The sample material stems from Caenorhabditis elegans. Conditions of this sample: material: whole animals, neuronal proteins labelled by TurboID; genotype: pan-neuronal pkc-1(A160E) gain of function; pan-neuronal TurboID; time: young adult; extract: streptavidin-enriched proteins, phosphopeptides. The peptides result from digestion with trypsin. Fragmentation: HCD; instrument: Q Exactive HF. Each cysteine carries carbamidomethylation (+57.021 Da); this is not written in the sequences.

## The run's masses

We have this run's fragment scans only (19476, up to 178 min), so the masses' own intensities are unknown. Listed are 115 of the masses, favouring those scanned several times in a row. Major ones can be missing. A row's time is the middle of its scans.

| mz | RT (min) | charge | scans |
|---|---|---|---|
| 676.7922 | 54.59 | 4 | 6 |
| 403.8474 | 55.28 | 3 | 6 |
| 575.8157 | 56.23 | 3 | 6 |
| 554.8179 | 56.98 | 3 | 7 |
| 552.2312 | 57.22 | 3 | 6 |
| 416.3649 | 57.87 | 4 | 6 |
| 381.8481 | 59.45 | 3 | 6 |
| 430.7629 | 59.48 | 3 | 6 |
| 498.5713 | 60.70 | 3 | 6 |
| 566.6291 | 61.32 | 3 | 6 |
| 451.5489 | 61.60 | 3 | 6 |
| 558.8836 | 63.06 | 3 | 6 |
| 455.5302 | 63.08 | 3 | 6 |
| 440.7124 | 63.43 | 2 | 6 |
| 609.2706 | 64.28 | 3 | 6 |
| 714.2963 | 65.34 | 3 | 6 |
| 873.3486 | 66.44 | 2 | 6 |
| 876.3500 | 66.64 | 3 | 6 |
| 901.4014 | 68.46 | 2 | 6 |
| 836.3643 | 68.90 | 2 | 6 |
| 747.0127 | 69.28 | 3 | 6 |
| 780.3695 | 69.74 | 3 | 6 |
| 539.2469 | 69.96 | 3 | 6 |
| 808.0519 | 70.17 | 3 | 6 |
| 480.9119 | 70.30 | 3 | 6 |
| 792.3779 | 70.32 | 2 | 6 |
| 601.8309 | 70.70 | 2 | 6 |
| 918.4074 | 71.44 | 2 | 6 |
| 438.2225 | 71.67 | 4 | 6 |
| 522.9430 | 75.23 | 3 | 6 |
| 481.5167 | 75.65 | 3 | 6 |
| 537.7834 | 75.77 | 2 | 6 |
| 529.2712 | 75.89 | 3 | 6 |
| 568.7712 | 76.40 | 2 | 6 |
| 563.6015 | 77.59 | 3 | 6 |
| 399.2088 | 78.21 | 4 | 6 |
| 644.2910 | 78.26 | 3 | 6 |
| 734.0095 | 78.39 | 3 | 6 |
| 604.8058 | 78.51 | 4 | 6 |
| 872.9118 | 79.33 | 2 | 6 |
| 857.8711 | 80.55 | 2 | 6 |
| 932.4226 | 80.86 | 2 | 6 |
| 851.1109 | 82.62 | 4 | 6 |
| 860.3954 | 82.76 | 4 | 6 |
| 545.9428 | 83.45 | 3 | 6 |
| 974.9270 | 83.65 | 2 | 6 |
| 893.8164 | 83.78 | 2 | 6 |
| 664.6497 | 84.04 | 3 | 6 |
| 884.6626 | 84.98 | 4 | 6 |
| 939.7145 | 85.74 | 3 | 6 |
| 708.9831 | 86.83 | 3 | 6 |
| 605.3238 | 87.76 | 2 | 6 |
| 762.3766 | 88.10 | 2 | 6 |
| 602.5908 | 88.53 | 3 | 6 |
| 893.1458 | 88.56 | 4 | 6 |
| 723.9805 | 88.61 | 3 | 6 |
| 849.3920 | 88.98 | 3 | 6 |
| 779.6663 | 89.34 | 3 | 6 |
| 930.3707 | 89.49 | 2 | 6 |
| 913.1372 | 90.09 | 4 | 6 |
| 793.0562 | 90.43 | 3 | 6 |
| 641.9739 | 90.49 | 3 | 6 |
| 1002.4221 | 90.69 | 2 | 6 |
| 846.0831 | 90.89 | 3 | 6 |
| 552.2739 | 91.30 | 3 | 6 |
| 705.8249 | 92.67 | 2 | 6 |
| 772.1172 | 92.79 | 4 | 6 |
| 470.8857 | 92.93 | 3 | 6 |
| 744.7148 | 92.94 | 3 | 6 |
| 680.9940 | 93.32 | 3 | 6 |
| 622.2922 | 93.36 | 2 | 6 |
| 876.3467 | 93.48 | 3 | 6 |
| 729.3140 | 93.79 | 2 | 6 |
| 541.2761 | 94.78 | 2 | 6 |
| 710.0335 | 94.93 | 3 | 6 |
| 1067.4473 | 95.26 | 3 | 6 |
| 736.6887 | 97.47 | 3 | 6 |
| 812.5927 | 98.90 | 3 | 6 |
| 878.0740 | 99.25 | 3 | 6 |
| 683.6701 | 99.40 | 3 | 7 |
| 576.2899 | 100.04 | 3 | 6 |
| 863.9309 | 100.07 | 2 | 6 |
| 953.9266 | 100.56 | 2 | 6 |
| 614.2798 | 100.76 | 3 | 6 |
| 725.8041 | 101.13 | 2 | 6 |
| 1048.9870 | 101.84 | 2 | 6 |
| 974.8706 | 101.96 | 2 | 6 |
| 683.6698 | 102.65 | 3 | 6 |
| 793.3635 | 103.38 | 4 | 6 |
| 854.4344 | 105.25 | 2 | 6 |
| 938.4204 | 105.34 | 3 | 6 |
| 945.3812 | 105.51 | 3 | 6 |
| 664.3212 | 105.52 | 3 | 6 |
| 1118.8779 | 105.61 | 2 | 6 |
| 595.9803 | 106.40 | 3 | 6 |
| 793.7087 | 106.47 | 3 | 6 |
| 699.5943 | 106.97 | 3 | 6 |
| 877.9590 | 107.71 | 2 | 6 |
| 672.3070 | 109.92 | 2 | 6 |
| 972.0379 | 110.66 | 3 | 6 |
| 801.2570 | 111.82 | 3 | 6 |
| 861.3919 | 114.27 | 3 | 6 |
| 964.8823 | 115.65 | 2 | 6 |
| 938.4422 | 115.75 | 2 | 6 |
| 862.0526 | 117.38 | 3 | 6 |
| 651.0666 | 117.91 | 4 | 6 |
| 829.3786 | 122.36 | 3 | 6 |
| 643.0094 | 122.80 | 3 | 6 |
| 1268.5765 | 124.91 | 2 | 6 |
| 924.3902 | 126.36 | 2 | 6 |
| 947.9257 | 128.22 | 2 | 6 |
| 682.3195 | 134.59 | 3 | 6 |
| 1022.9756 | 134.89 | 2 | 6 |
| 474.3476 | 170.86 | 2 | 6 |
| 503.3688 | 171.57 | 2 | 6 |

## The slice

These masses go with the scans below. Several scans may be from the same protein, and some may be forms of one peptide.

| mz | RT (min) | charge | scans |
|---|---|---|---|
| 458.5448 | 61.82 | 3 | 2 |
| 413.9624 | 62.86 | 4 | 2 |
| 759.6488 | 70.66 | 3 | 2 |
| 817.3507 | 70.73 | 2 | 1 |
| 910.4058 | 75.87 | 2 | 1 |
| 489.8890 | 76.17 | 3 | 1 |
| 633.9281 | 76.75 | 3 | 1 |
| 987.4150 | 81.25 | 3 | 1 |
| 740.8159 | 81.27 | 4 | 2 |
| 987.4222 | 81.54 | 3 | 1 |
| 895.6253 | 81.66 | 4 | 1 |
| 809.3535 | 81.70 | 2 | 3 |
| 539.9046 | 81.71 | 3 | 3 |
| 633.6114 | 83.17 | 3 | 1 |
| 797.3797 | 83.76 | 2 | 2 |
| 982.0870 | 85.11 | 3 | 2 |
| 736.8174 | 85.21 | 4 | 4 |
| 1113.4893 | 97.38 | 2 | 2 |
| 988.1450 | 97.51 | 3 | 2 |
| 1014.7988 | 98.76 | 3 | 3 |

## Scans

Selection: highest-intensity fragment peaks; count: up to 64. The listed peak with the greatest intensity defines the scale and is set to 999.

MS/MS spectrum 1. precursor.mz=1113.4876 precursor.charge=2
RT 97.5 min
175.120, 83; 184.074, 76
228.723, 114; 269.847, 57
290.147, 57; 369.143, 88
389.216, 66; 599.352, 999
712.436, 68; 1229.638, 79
Best candidate: DNQES(ph)PVM(ox)SETEAIPIVDR
How sure: 0.85
Other candidates: none
Protein: Serine-rich adhesin for platelets (CELE_H11E01.3, A0A5E4LZG5)
Labelled peaks:
y1: 175.120
y2: 290.147
y3: 389.216
y5: 599.352
y6: 712.436
y11: 1229.638

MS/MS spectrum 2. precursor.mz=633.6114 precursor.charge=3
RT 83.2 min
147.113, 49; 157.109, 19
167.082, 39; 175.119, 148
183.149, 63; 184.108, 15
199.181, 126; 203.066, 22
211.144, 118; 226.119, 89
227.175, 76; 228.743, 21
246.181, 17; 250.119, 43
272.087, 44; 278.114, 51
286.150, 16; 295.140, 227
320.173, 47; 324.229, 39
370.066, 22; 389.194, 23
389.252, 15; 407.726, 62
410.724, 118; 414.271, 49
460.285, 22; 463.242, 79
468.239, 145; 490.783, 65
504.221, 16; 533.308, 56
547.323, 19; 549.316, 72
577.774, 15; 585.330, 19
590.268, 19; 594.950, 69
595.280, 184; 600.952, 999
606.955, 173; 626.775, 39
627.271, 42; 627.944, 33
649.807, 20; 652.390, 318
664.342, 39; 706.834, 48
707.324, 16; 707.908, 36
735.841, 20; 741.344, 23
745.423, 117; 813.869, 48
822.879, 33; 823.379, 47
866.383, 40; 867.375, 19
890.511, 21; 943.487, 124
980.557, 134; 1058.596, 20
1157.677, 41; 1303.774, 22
Best candidate: RYS(ph)NSFEDRDFVQR
How sure: 0.95
Other candidates: none
Protein: Serine-rich adhesin for platelets (CELE_H11E01.3, A0A5E4LZG5)
Labelled peaks:
y1-H2O: 157.109
y1: 175.119
y2-NH3: 286.150
b2: 320.173
b3-H3PO4: 389.194
y6 2+: 410.724
y7 2+: 468.239
y4: 549.316
b5-H3PO4: 590.268
parent-H3PO4 3+: 600.952
b10-H3PO4 2+: 626.775
b10-H3PO4 2+ isotope: 627.271
y10 2+: 649.807
y5: 664.342
y11 2+: 706.834
y12-H3PO4 2+: 741.344
b13-H3PO4 2+: 813.869
y13-H3PO4 2+: 822.879
y13-H3PO4 2+ isotope: 823.379
b7-H3PO4: 866.383

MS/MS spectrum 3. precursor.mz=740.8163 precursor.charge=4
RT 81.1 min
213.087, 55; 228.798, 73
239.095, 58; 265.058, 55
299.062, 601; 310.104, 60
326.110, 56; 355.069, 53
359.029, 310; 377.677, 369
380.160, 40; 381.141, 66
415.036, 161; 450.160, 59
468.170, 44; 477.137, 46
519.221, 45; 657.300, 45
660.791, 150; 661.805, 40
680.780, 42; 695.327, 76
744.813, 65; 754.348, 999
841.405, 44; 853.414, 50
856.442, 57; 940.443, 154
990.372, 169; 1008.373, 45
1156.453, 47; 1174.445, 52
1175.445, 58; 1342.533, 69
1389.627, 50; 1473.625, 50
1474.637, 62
Best candidate: EM(ox)SYQHSEPSPALPS(ph)PDASVPSEHER
How sure: 0.90
Other candidates: none
Protein: Serine-rich adhesin for platelets (CELE_H11E01.3, A0A5E4LZG5)
Labelled peaks:
b2-CH4SO: 213.087
internal PS(ph): 265.058
y6 2+: 377.677
internal PS(ph)PD: 477.137
y5: 657.300
b12 2+: 680.780
y13-H3PO4 2+: 695.327
y6: 754.348
y7: 853.414
y8: 940.443
b8-H2O: 990.372
b8: 1008.373
b10-H2O: 1174.445
b10-NH3: 1175.445
b12-H2O: 1342.533
y13-H3PO4: 1389.627
b13: 1473.625
b13 isotope: 1474.637

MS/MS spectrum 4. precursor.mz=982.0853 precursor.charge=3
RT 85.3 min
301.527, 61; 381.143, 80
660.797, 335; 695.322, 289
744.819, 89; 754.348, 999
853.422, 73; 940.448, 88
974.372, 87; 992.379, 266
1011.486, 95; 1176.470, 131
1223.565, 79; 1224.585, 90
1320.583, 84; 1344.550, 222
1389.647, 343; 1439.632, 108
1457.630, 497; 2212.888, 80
Against scan 3, the neutral mass is about 16.00 Da lighter. The peaks in common include that scan's y6, y7 and y8. Shifted by that mass: scan 3's b8 to 992.379, b13 to 1457.630.
Best candidate: EMSYQHSEPSPALPS(ph)PDASVPSEHER
How sure: 0.90
Other candidates: none
Protein: Serine-rich adhesin for platelets (CELE_H11E01.3, A0A5E4LZG5)
Labelled peaks:
y13-H3PO4 2+: 695.322
y6: 754.348
y7: 853.422
y8: 940.448
b8-H2O: 974.372
b8: 992.379
y9: 1011.486
b10: 1176.470
y11: 1223.565
b12: 1344.550
y13-H3PO4: 1389.647
b13-H2O: 1439.632
b13: 1457.630

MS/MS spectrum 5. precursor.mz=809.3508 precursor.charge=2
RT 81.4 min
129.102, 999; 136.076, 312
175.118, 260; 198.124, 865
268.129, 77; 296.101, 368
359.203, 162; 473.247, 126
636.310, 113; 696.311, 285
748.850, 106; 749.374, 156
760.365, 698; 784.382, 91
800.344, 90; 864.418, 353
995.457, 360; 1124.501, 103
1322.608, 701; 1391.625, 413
Best candidate: KS(ph)PTEMDLYNPSR
How sure: 0.99
Other candidates: none
Protein: Serine-rich adhesin for platelets (CELE_H11E01.3, A0A5E4LZG5)
Labelled peaks:
imm. Y: 136.076
y1: 175.118
b2-H3PO4: 198.124
b2: 296.101
y3: 359.203
y4: 473.247
y5: 636.310
y12-H3PO4 2+: 696.311
parent-H3PO4 2+: 760.365
parent-H2O 2+: 800.344
y7: 864.418
y8: 995.457
y9: 1124.501
y11: 1322.608
y12-H3PO4: 1391.625

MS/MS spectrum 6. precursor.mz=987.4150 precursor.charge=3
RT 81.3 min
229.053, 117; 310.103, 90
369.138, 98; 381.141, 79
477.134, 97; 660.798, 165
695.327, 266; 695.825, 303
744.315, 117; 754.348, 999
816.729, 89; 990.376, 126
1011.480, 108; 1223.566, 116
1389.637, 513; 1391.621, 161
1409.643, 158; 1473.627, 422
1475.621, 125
Relative to scan 4, this peptide measures about 15.99 Da heavier. Shared peaks include that scan's y6, y9 and y11. Shifted by that mass: scan 4's b13 to 1473.627.
Best candidate: EM(ox)SYQHSEPSPALPS(ph)PDASVPSEHER
How sure: 0.60
Other candidates: none
Protein: Serine-rich adhesin for platelets (CELE_H11E01.3, A0A5E4LZG5), if the peptide is right
Labelled peaks:
y13-H3PO4 2+: 695.327
y13-H3PO4 2+ isotope: 695.825
y13 2+: 744.315
y6: 754.348
b8-H2O: 990.376
y9: 1011.480
y11: 1223.566
y13-H3PO4: 1389.637
b13: 1473.627

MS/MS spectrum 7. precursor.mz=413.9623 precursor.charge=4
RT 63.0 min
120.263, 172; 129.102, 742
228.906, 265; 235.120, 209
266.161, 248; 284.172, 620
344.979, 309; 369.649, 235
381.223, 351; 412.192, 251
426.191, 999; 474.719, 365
Best candidate: KDS(ph)NGRLPPINPHK
How sure: 0.90
Other candidates: none
Protein: Serine-rich adhesin for platelets (CELE_H11E01.3, A0A5E4LZG5)
Labelled peaks:
y1-H2O: 129.102
internal PH: 235.120
y2-H2O: 266.161
y2: 284.172
b6 2+: 369.649
y3: 381.223
b7 2+: 426.191
b8 2+: 474.719

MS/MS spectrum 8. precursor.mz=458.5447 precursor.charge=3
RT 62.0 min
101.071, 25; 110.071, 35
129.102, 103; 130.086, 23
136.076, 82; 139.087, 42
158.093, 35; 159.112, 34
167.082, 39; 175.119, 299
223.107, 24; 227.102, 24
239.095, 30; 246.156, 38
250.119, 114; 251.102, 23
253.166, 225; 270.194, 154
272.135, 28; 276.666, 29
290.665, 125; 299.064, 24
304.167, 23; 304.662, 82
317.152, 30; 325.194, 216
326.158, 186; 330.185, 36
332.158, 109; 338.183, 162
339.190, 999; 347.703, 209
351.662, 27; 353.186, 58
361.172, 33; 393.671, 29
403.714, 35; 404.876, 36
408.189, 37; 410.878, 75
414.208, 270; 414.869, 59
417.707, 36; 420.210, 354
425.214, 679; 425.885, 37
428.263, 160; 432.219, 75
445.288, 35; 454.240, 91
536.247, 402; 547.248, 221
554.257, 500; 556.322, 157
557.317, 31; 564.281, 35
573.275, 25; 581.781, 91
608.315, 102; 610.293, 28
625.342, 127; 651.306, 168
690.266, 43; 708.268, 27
Best candidate: IRTGQS(ph)PESYR
How sure: 0.99
Other candidates: none
Protein: Serine-rich adhesin for platelets (CELE_H11E01.3, A0A5E4LZG5)
Labelled peaks:
imm. Q: 101.071
imm. Y: 136.076
y1-NH3: 158.093
y1: 175.119
internal SY-CO: 223.107
internal PE: 227.102
internal SY: 251.102
b2-NH3: 253.166
b2: 270.194
y5-H2O 2+: 317.152
y5 2+: 326.158
y2: 338.183
y3-NH3: 408.189
y3: 425.214
parent-H3PO4 3+: 425.885
b4: 428.263
y4-H2O: 536.247
y4: 554.257
b5: 556.322
y10-H3PO4 2+: 581.781
b6-H3PO4: 625.342
y5: 651.306

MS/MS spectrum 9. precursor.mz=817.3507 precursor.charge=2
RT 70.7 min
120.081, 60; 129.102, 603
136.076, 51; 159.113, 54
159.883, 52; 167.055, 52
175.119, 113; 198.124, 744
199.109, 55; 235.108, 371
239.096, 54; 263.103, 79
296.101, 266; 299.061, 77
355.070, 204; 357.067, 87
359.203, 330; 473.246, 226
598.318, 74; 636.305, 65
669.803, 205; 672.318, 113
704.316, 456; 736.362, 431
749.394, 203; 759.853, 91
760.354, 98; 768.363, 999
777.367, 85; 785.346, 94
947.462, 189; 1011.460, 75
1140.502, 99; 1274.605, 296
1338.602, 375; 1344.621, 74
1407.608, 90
Compared with scan 5, this peptide measures about 16.00 Da heavier. The peaks in common include scan 5's b2, y1, y3, y4 and y5. Shifted by that mass: scan 5's y8 to 1011.460, y9 to 1140.502, y11 to 1338.602.
Best candidate: KS(ph)PTEM(ox)DLYNPSR
How sure: 0.99
Other candidates: none
Protein: Serine-rich adhesin for platelets (CELE_H11E01.3, A0A5E4LZG5)
Labelled peaks:
imm. Y: 136.076
y1: 175.119
b2-H3PO4: 198.124
internal PT: 199.109
b2: 296.101
y3: 359.203
y4: 473.246
y5: 636.305
y11 2+: 669.803
y12-H3PO4 2+: 704.316
y6: 749.394
parent-H3PO4 2+: 768.363
y8-CH4SO: 947.462
y8: 1011.460
y9: 1140.502
y11-CH4SO: 1274.605
y11: 1338.602
y12-H3PO4: 1407.608

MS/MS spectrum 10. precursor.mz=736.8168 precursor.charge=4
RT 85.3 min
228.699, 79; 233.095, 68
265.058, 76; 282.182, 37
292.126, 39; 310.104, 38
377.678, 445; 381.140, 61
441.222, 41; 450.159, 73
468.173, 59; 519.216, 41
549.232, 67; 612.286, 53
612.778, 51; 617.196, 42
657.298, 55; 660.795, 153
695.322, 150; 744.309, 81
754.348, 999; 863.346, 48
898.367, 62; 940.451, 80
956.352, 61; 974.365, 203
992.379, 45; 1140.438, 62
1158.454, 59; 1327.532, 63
The same neutral mass as scan 4, at another charge and at about the same time. Recurring here: that scan's b8, y6 and y8.
Best candidate: EMSYQHSEPSPALPS(ph)PDASVPSEHER
How sure: 0.90
Other candidates: none
Protein: Serine-rich adhesin for platelets (CELE_H11E01.3, A0A5E4LZG5)
Labelled peaks:
a2: 233.095
internal PS(ph): 265.058
internal PAL: 282.182
y6 2+: 377.678
y3: 441.222
y11 2+: 612.286
y5: 657.298
y13-H3PO4 2+: 695.322
y13 2+: 744.309
y6: 754.348
y8: 940.451
b8-H2O: 974.365
b8: 992.379
b10-H2O: 1158.454
b12-NH3: 1327.532

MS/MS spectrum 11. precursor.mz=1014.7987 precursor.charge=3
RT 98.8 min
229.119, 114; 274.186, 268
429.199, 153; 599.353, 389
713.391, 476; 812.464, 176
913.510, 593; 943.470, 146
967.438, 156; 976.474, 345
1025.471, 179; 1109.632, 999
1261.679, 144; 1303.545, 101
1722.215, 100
Best candidate: IDLEAYHNS(ph)PTKESTS(ph)PVTVNPVEVR
How sure: 0.50
Other candidates: IDLEAYHNS(ph)PTKES(ph)TSPVTVNPVEVR (0.10); IDLEAYHNS(ph)PT(ph)KESTSPVTVNPVEVR (0.10); IDLEAYHNSPTKES(ph)TS(ph)PVTVNPVEVR (0.05)
Positional isomers that this scan does not fully resolve.
Protein: Serine-rich adhesin for platelets (CELE_H11E01.3, A0A5E4LZG5), if the peptide is right
Labelled peaks (top candidate):
b2: 229.119
y2: 274.186
internal DLEA: 429.199
y5: 599.353
y6: 713.391
y7: 812.464
y8: 913.510
b9-H3PO4: 1025.471
y10: 1109.632
b11-H2O: 1303.545

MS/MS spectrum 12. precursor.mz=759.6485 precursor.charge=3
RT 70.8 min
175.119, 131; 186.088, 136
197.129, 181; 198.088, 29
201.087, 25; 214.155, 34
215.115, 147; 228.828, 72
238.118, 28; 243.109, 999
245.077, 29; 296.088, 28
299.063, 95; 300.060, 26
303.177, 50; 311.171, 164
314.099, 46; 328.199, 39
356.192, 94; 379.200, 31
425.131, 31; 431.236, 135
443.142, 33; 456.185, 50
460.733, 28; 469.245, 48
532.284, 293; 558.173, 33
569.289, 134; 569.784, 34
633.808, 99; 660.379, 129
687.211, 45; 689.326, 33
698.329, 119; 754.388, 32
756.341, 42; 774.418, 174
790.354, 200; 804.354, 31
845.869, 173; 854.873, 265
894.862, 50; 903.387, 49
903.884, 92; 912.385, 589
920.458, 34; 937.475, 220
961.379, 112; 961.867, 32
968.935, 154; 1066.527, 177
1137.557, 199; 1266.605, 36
Best candidate: GGQIDES(ph)DEEAEYNKTQQR
How sure: 0.99
Other candidates: none
Protein: Protein KRI1 homolog (CELE_F54C9.9, Q20760)
Labelled peaks:
y1: 175.119
internal GQ: 186.088
internal EA: 201.087
a3: 215.115
b3: 243.109
internal DE: 245.077
y2: 303.177
a4: 328.199
b4: 356.192
y6-NH3 2+: 379.200
y3: 431.236
y7-NH3 2+: 460.733
y7 2+: 469.245
y4: 532.284
y9 2+: 569.289
y10 2+: 633.808
y5: 660.379
y11-H2O 2+: 689.326
y11 2+: 698.329
y6: 774.418
y13-H3PO4 2+: 790.354
y14-H3PO4 2+: 854.873
y14-H2O 2+: 894.862
y15-H3PO4 2+: 912.385
y7-NH3: 920.458
y15 2+: 961.379
y16-H3PO4 2+: 968.935
y8: 1066.527
y9: 1137.557
y10: 1266.605

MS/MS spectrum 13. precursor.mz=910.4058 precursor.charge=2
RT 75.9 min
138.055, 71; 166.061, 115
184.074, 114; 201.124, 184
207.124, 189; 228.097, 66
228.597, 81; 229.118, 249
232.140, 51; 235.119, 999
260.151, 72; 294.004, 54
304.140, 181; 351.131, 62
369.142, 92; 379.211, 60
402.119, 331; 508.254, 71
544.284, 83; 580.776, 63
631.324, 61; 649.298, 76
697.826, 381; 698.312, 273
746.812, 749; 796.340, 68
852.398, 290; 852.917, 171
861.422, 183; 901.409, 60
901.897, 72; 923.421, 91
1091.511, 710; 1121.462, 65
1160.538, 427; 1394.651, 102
Best candidate: EVVPHS(ph)PAASQEEFGR
How sure: 0.99
Other candidates: none
Protein: Serine-rich adhesin for platelets (CELE_H11E01.3, A0A5E4LZG5)
Labelled peaks:
a2: 201.124
internal PH-CO: 207.124
b2: 229.118
y2: 232.140
internal PH: 235.119
y3: 379.211
internal PHS(ph): 402.119
y4: 508.254
b5-H2O: 544.284
y11-H3PO4 2+: 580.776
b6-H3PO4: 631.324
y12-H3PO4 2+: 649.298
y13-H3PO4 2+: 697.826
y13 2+: 746.812
y14 2+: 796.340
y7: 852.398
parent-H3PO4 2+: 861.422
parent-H2O 2+: 901.409
parent-NH3 2+: 901.897
y8: 923.421
y10: 1091.511
y11-H3PO4: 1160.538
y13-H3PO4: 1394.651

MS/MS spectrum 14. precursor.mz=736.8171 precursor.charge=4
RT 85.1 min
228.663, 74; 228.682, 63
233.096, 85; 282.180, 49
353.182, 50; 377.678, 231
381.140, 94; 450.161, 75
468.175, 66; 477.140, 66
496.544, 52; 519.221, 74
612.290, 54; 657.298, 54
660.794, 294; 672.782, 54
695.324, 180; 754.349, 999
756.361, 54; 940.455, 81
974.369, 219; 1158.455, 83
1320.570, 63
Same precursor as scan 10 and at about the same time. The peaks in common include that scan's y5, y6, y6 2+, y8 and y11 2+.
Best candidate: EMSYQHSEPSPALPS(ph)PDASVPSEHER
How sure: 0.60
Other candidates: none
Protein: Serine-rich adhesin for platelets (CELE_H11E01.3, A0A5E4LZG5), if the peptide is right
Labelled peaks:
a2: 233.096
internal PAL: 282.180
internal PSPA: 353.182
y6 2+: 377.678
internal PS(ph)PD: 477.140
y13 3+: 496.544
y11 2+: 612.290
y5: 657.298
b12 2+: 672.782
y13-H3PO4 2+: 695.324
y6: 754.349
y8: 940.455
b8-H2O: 974.369
b10-H2O: 1158.455

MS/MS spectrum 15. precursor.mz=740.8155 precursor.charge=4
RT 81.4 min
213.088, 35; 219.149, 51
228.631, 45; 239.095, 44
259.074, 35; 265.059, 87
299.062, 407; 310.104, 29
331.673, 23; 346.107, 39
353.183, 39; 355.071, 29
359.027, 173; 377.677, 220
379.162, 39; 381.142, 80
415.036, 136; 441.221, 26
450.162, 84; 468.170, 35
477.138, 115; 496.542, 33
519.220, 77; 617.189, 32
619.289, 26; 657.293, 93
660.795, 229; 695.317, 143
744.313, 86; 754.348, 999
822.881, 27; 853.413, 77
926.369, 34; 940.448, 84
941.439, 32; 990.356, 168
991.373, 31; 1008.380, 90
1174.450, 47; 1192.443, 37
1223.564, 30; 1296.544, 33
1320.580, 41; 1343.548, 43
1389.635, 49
The same precursor as scan 3 and at about the same time. Shared peaks include that scan's b8, y5, y6, y6 2+, y7 and y8.
Best candidate: EM(ox)SYQHSEPSPALPS(ph)PDASVPSEHER
How sure: 0.90
Other candidates: none
Protein: Serine-rich adhesin for platelets (CELE_H11E01.3, A0A5E4LZG5)
Labelled peaks:
b2-CH4SO: 213.088
b2-H2O: 259.074
internal PS(ph): 265.059
b3-H2O: 346.107
internal PSPA: 353.183
y6 2+: 377.677
internal SYQ: 379.162
y3: 441.221
internal PS(ph)PD: 477.138
y13 3+: 496.542
y17 3+: 619.289
y5: 657.293
y13-H3PO4 2+: 695.317
y13 2+: 744.313
y6: 754.348
y7: 853.413
y8: 940.448
b8-H2O: 990.356
b8: 1008.380
b10-H2O: 1174.450
b10: 1192.443
y11: 1223.564
b12-CH4SO: 1296.544
y13-H3PO4: 1389.635

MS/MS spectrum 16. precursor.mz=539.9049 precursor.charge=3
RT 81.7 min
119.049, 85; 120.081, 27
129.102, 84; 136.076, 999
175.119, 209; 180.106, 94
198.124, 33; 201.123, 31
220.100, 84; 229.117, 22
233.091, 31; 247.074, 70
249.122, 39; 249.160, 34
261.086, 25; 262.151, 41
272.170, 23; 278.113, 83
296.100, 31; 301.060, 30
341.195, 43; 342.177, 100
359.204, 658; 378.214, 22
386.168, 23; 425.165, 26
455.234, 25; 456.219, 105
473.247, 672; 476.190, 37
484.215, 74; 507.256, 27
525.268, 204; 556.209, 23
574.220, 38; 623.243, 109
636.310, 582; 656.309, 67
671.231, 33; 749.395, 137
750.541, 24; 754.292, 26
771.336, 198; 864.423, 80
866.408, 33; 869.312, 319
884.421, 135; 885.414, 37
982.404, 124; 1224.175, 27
Same neutral mass as scan 5, in a different charge state and at about the same time. Shared peaks include scan 5's b2, y1, y3, y4, y5 and y7.
Best candidate: KS(ph)PTEMDLYNPSR
How sure: 0.99
Other candidates: none
Protein: Serine-rich adhesin for platelets (CELE_H11E01.3, A0A5E4LZG5)
Labelled peaks:
imm. Y: 136.076
y1: 175.119
y3 2+: 180.106
b2-H3PO4: 198.124
internal DL-CO: 201.123
internal DL: 229.117
internal MD: 247.074
y2: 262.151
internal YN: 278.113
b2: 296.100
y3-H2O: 341.195
y3-NH3: 342.177
y3: 359.204
b7-H3PO4 2+: 386.168
y4-H2O: 455.234
y4-NH3: 456.219
y4: 473.247
b4-H2O: 476.190
b5-H3PO4: 525.268
internal PTEMD: 574.220
b5: 623.243
y5: 636.310
b6-H3PO4: 656.309
y6: 749.395
b7-H3PO4: 771.336
y7: 864.423
b7: 869.312
b8-H3PO4: 884.421
b8: 982.404

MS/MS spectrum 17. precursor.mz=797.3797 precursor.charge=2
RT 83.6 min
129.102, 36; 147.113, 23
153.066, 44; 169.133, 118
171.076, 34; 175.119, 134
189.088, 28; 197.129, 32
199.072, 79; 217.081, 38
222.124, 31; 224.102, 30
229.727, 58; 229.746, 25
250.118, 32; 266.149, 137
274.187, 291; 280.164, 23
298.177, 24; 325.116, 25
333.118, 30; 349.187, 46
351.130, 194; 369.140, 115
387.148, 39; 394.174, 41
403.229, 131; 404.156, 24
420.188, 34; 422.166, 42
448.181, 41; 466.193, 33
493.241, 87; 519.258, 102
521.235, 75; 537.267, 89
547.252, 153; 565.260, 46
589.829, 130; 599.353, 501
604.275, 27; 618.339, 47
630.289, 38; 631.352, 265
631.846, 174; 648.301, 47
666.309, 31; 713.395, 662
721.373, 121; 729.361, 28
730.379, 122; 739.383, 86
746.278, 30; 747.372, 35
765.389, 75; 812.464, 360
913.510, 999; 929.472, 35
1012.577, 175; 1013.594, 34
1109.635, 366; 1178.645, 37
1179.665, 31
Best candidate: ESTS(ph)PVTVNPVEVR
How sure: 0.98
Other candidates: none
Protein: Serine-rich adhesin for platelets (CELE_H11E01.3, A0A5E4LZG5)
Labelled peaks:
internal PV-CO: 169.133
y1: 175.119
a2: 189.088
internal PV: 197.129
b2-H2O: 199.072
b2: 217.081
y2: 274.187
internal PVT-H2O: 280.164
internal PVT: 298.177
b4-H3PO4: 387.148
y3: 403.229
y11-H3PO4 2+: 589.829
y5: 599.353
y6: 713.395
y7: 812.464
y8: 913.510
y9: 1012.577
y10: 1109.635
y11-H3PO4: 1178.645

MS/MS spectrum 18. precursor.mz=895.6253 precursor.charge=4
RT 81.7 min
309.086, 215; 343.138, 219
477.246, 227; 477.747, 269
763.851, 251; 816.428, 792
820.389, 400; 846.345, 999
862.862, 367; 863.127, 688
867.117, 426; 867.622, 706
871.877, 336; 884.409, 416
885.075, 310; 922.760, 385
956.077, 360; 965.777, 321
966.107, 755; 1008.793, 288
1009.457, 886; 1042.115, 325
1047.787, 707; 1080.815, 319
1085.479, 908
Best candidate: NNNDEEDGS(ph)DEERDKIIEEEGEHGSNGNLVR
How sure: 0.60
Other candidates: none
Protein: Serine-rich adhesin for platelets (CELE_H11E01.3, A0A5E4LZG5), if the peptide is right
Labelled peaks:
b3: 343.138
y9 2+: 477.246
y9 2+ isotope: 477.747
y14 2+: 763.851
y8: 816.428
y15 2+: 820.389
y30 4+: 867.117

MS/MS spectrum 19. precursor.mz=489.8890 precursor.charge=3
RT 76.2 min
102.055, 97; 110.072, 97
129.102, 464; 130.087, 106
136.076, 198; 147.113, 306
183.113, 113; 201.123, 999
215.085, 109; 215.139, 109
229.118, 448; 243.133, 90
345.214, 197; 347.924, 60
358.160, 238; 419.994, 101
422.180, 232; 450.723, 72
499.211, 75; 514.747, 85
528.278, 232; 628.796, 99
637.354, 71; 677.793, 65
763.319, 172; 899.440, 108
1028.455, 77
Best candidate: IDLEAYHNS(ph)PTK
How sure: 0.99
Other candidates: none
Protein: Serine-rich adhesin for platelets (CELE_H11E01.3, A0A5E4LZG5)
Labelled peaks:
imm. E: 102.055
imm. H: 110.072
y1-H2O: 129.102
y1-NH3: 130.087
imm. Y: 136.076
y1: 147.113
a2: 201.123
internal LE-CO: 215.139
b2: 229.118
internal LE: 243.133
y3: 345.214
internal DLE: 358.160
y8 2+: 499.211
y9-H3PO4 2+: 514.747
y5-H3PO4: 528.278
y11-H3PO4 2+: 628.796
y11 2+: 677.793
y6: 763.319
y8-H3PO4: 899.440

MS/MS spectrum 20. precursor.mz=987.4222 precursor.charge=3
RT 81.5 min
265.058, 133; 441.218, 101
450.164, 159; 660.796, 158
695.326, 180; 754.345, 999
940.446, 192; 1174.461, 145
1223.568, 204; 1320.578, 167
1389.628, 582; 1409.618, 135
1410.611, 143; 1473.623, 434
Same neutral mass as scan 3, at another charge and at about the same time. The peaks in common include scan 3's b13, y6 and y8.
Best candidate: EM(ox)SYQHSEPSPALPS(ph)PDASVPSEHER
How sure: 0.60
Other candidates: none
Protein: Serine-rich adhesin for platelets (CELE_H11E01.3, A0A5E4LZG5), if the peptide is right
Labelled peaks:
internal PS(ph): 265.058
y3: 441.218
y13-H3PO4 2+: 695.326
y6: 754.345
y8: 940.446
y11: 1223.568
y13-H3PO4: 1389.628
b13-CH4SO: 1409.618
b13-CH4SO isotope: 1410.611
b13: 1473.623

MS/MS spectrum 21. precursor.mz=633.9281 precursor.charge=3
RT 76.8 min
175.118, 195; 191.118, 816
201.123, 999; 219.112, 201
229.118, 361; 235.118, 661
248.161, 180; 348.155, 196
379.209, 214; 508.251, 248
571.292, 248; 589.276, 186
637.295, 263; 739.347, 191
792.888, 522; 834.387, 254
Against scan 13, the neutral mass is about 79.97 Da heavier. Recurring here: that scan's b2, y3 and y4.
Best candidate: EVVPHS(ph)PAAS(ph)QEEFGR
How sure: 0.90
Other candidates: none
Protein: Serine-rich adhesin for platelets (CELE_H11E01.3, A0A5E4LZG5)
Labelled peaks:
y1: 175.118
a2: 201.123
b2: 229.118
internal PH: 235.118
y3: 379.209
y4: 508.251
y5: 637.295

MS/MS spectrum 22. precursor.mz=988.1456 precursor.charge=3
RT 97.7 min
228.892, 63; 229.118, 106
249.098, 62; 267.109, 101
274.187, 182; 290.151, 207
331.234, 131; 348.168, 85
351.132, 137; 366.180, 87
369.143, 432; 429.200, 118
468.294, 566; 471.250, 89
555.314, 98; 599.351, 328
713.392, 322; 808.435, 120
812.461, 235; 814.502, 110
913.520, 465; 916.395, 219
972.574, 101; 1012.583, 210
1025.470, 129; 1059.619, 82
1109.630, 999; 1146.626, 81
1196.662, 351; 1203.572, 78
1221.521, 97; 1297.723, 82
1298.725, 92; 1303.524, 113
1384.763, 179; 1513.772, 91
Against scan 17, the neutral mass is about 1368.67 Da heavier. Shared peaks include scan 17's y2, y5, y6, y7, y8, y9 and y10.
Best candidate: IDLEAYHNS(ph)PTKESTSPVTVNPVEVR
How sure: 0.80
Other candidates: IDLEAY(ph)HNSPTKESTSPVTVNPVEVR (0.10); IDLEAYHNSPT(ph)KESTSPVTVNPVEVR (0.10)
Positional isomers that this scan does not fully resolve.
Protein: Serine-rich adhesin for platelets (CELE_H11E01.3, A0A5E4LZG5)
Labelled peaks (top candidate):
b2: 229.118
y2: 274.187
internal DLEA: 429.200
b4: 471.250
y10 2+: 555.314
y5: 599.351
y6: 713.392
y7: 812.461
y8: 913.520
y9: 1012.583
b18 2+: 1025.470
y10: 1109.630
y11: 1196.662
y12: 1297.723
y12 isotope: 1298.725
b11-H2O: 1303.524
y13: 1384.763
y14: 1513.772

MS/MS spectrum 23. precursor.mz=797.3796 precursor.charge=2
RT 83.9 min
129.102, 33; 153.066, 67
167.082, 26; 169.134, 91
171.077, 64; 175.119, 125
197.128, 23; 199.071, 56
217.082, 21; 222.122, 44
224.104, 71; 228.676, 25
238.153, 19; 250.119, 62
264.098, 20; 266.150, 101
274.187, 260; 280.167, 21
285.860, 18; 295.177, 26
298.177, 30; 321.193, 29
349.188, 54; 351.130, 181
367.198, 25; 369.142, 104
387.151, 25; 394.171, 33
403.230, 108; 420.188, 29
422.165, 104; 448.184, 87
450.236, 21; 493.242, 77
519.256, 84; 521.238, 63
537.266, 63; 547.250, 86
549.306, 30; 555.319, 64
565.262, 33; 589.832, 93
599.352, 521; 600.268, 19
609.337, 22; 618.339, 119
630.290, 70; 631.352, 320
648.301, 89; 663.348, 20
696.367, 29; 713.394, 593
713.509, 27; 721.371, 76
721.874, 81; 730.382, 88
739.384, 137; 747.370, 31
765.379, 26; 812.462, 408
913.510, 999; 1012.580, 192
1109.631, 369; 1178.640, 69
Same precursor as scan 17 and at about the same time. The peaks in common include scan 17's y2, y3, y5, y6, y7, y8, y9 and y10.
Best candidate: ESTS(ph)PVTVNPVEVR
How sure: 0.98
Other candidates: none
Protein: Serine-rich adhesin for platelets (CELE_H11E01.3, A0A5E4LZG5)
Labelled peaks:
internal PV-CO: 169.134
y1: 175.119
internal PV: 197.128
b2-H2O: 199.071
b2: 217.082
y2: 274.187
internal PVT-H2O: 280.167
internal PVT: 298.177
b4-H3PO4: 387.151
y3: 403.230
y10 2+: 555.319
y11-H3PO4 2+: 589.832
y5: 599.352
y6-NH3: 696.367
y6: 713.394
y7: 812.462
y8: 913.510
y9: 1012.580
y10: 1109.631

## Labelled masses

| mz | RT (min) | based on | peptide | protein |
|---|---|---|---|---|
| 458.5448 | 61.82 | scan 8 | IRTGQS(ph)PESYR | Serine-rich adhesin for platelets (A0A5E4LZG5) |
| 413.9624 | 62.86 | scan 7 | KDS(ph)NGRLPPINPHK | Serine-rich adhesin for platelets (A0A5E4LZG5) |
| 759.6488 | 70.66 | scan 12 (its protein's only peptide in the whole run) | GGQIDES(ph)DEEAEYNKTQQR | Protein KRI1 homolog (Q20760) (rests on one peptide) |
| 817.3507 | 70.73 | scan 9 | KS(ph)PTEM(ox)DLYNPSR | Serine-rich adhesin for platelets (A0A5E4LZG5) |
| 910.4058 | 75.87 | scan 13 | EVVPHS(ph)PAASQEEFGR | Serine-rich adhesin for platelets (A0A5E4LZG5) |
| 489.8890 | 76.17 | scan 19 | IDLEAYHNS(ph)PTK | Serine-rich adhesin for platelets (A0A5E4LZG5) |
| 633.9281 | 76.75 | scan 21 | EVVPHS(ph)PAAS(ph)QEEFGR | Serine-rich adhesin for platelets (A0A5E4LZG5) |
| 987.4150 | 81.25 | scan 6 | EM(ox)SYQHSEPSPALPS(ph)PDASVPSEHER (uncertain) | Serine-rich adhesin for platelets (A0A5E4LZG5), if the peptide is right |
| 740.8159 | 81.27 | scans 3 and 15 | EM(ox)SYQHSEPSPALPS(ph)PDASVPSEHER | Serine-rich adhesin for platelets (A0A5E4LZG5) |
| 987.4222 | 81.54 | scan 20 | EM(ox)SYQHSEPSPALPS(ph)PDASVPSEHER (uncertain) | Serine-rich adhesin for platelets (A0A5E4LZG5), if the peptide is right |
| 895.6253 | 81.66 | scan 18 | NNNDEEDGS(ph)DEERDKIIEEEGEHGSNGNLVR (uncertain) | Serine-rich adhesin for platelets (A0A5E4LZG5), if the peptide is right |
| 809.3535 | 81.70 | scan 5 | KS(ph)PTEMDLYNPSR | Serine-rich adhesin for platelets (A0A5E4LZG5) |
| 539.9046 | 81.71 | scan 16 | KS(ph)PTEMDLYNPSR | Serine-rich adhesin for platelets (A0A5E4LZG5) |
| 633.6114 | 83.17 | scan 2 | RYS(ph)NSFEDRDFVQR | Serine-rich adhesin for platelets (A0A5E4LZG5) |
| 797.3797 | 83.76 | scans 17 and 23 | ESTS(ph)PVTVNPVEVR | Serine-rich adhesin for platelets (A0A5E4LZG5) |
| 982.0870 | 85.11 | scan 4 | EMSYQHSEPSPALPS(ph)PDASVPSEHER | Serine-rich adhesin for platelets (A0A5E4LZG5) |
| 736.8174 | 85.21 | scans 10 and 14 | EMSYQHSEPSPALPS(ph)PDASVPSEHER | Serine-rich adhesin for platelets (A0A5E4LZG5) |
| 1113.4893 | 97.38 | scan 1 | DNQES(ph)PVM(ox)SETEAIPIVDR | Serine-rich adhesin for platelets (A0A5E4LZG5) |
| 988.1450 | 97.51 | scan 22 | IDLEAYHNS(ph)PTKESTSPVTVNPVEVR (site uncertain) | Serine-rich adhesin for platelets (A0A5E4LZG5) |
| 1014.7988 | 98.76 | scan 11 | IDLEAYHNS(ph)PTKESTS(ph)PVTVNPVEVR (only a guess) | Serine-rich adhesin for platelets (A0A5E4LZG5), if the peptide is right |

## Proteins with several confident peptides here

- Scans 1, 2, 3, 4, 5, 7, 8, 9, 10, 13, 15, 16, 17, 19, 21, 22 and 23: 10 peptides of Serine-rich adhesin for platelets (CELE_H11E01.3, A0A5E4LZG5). These scans cover residues 88-98, 122-135, 269-282, 502-527, 793-808 and 1209-1266 of its 1518 residues. Scans 6, 11, 14, 18 and 20 may belong here too.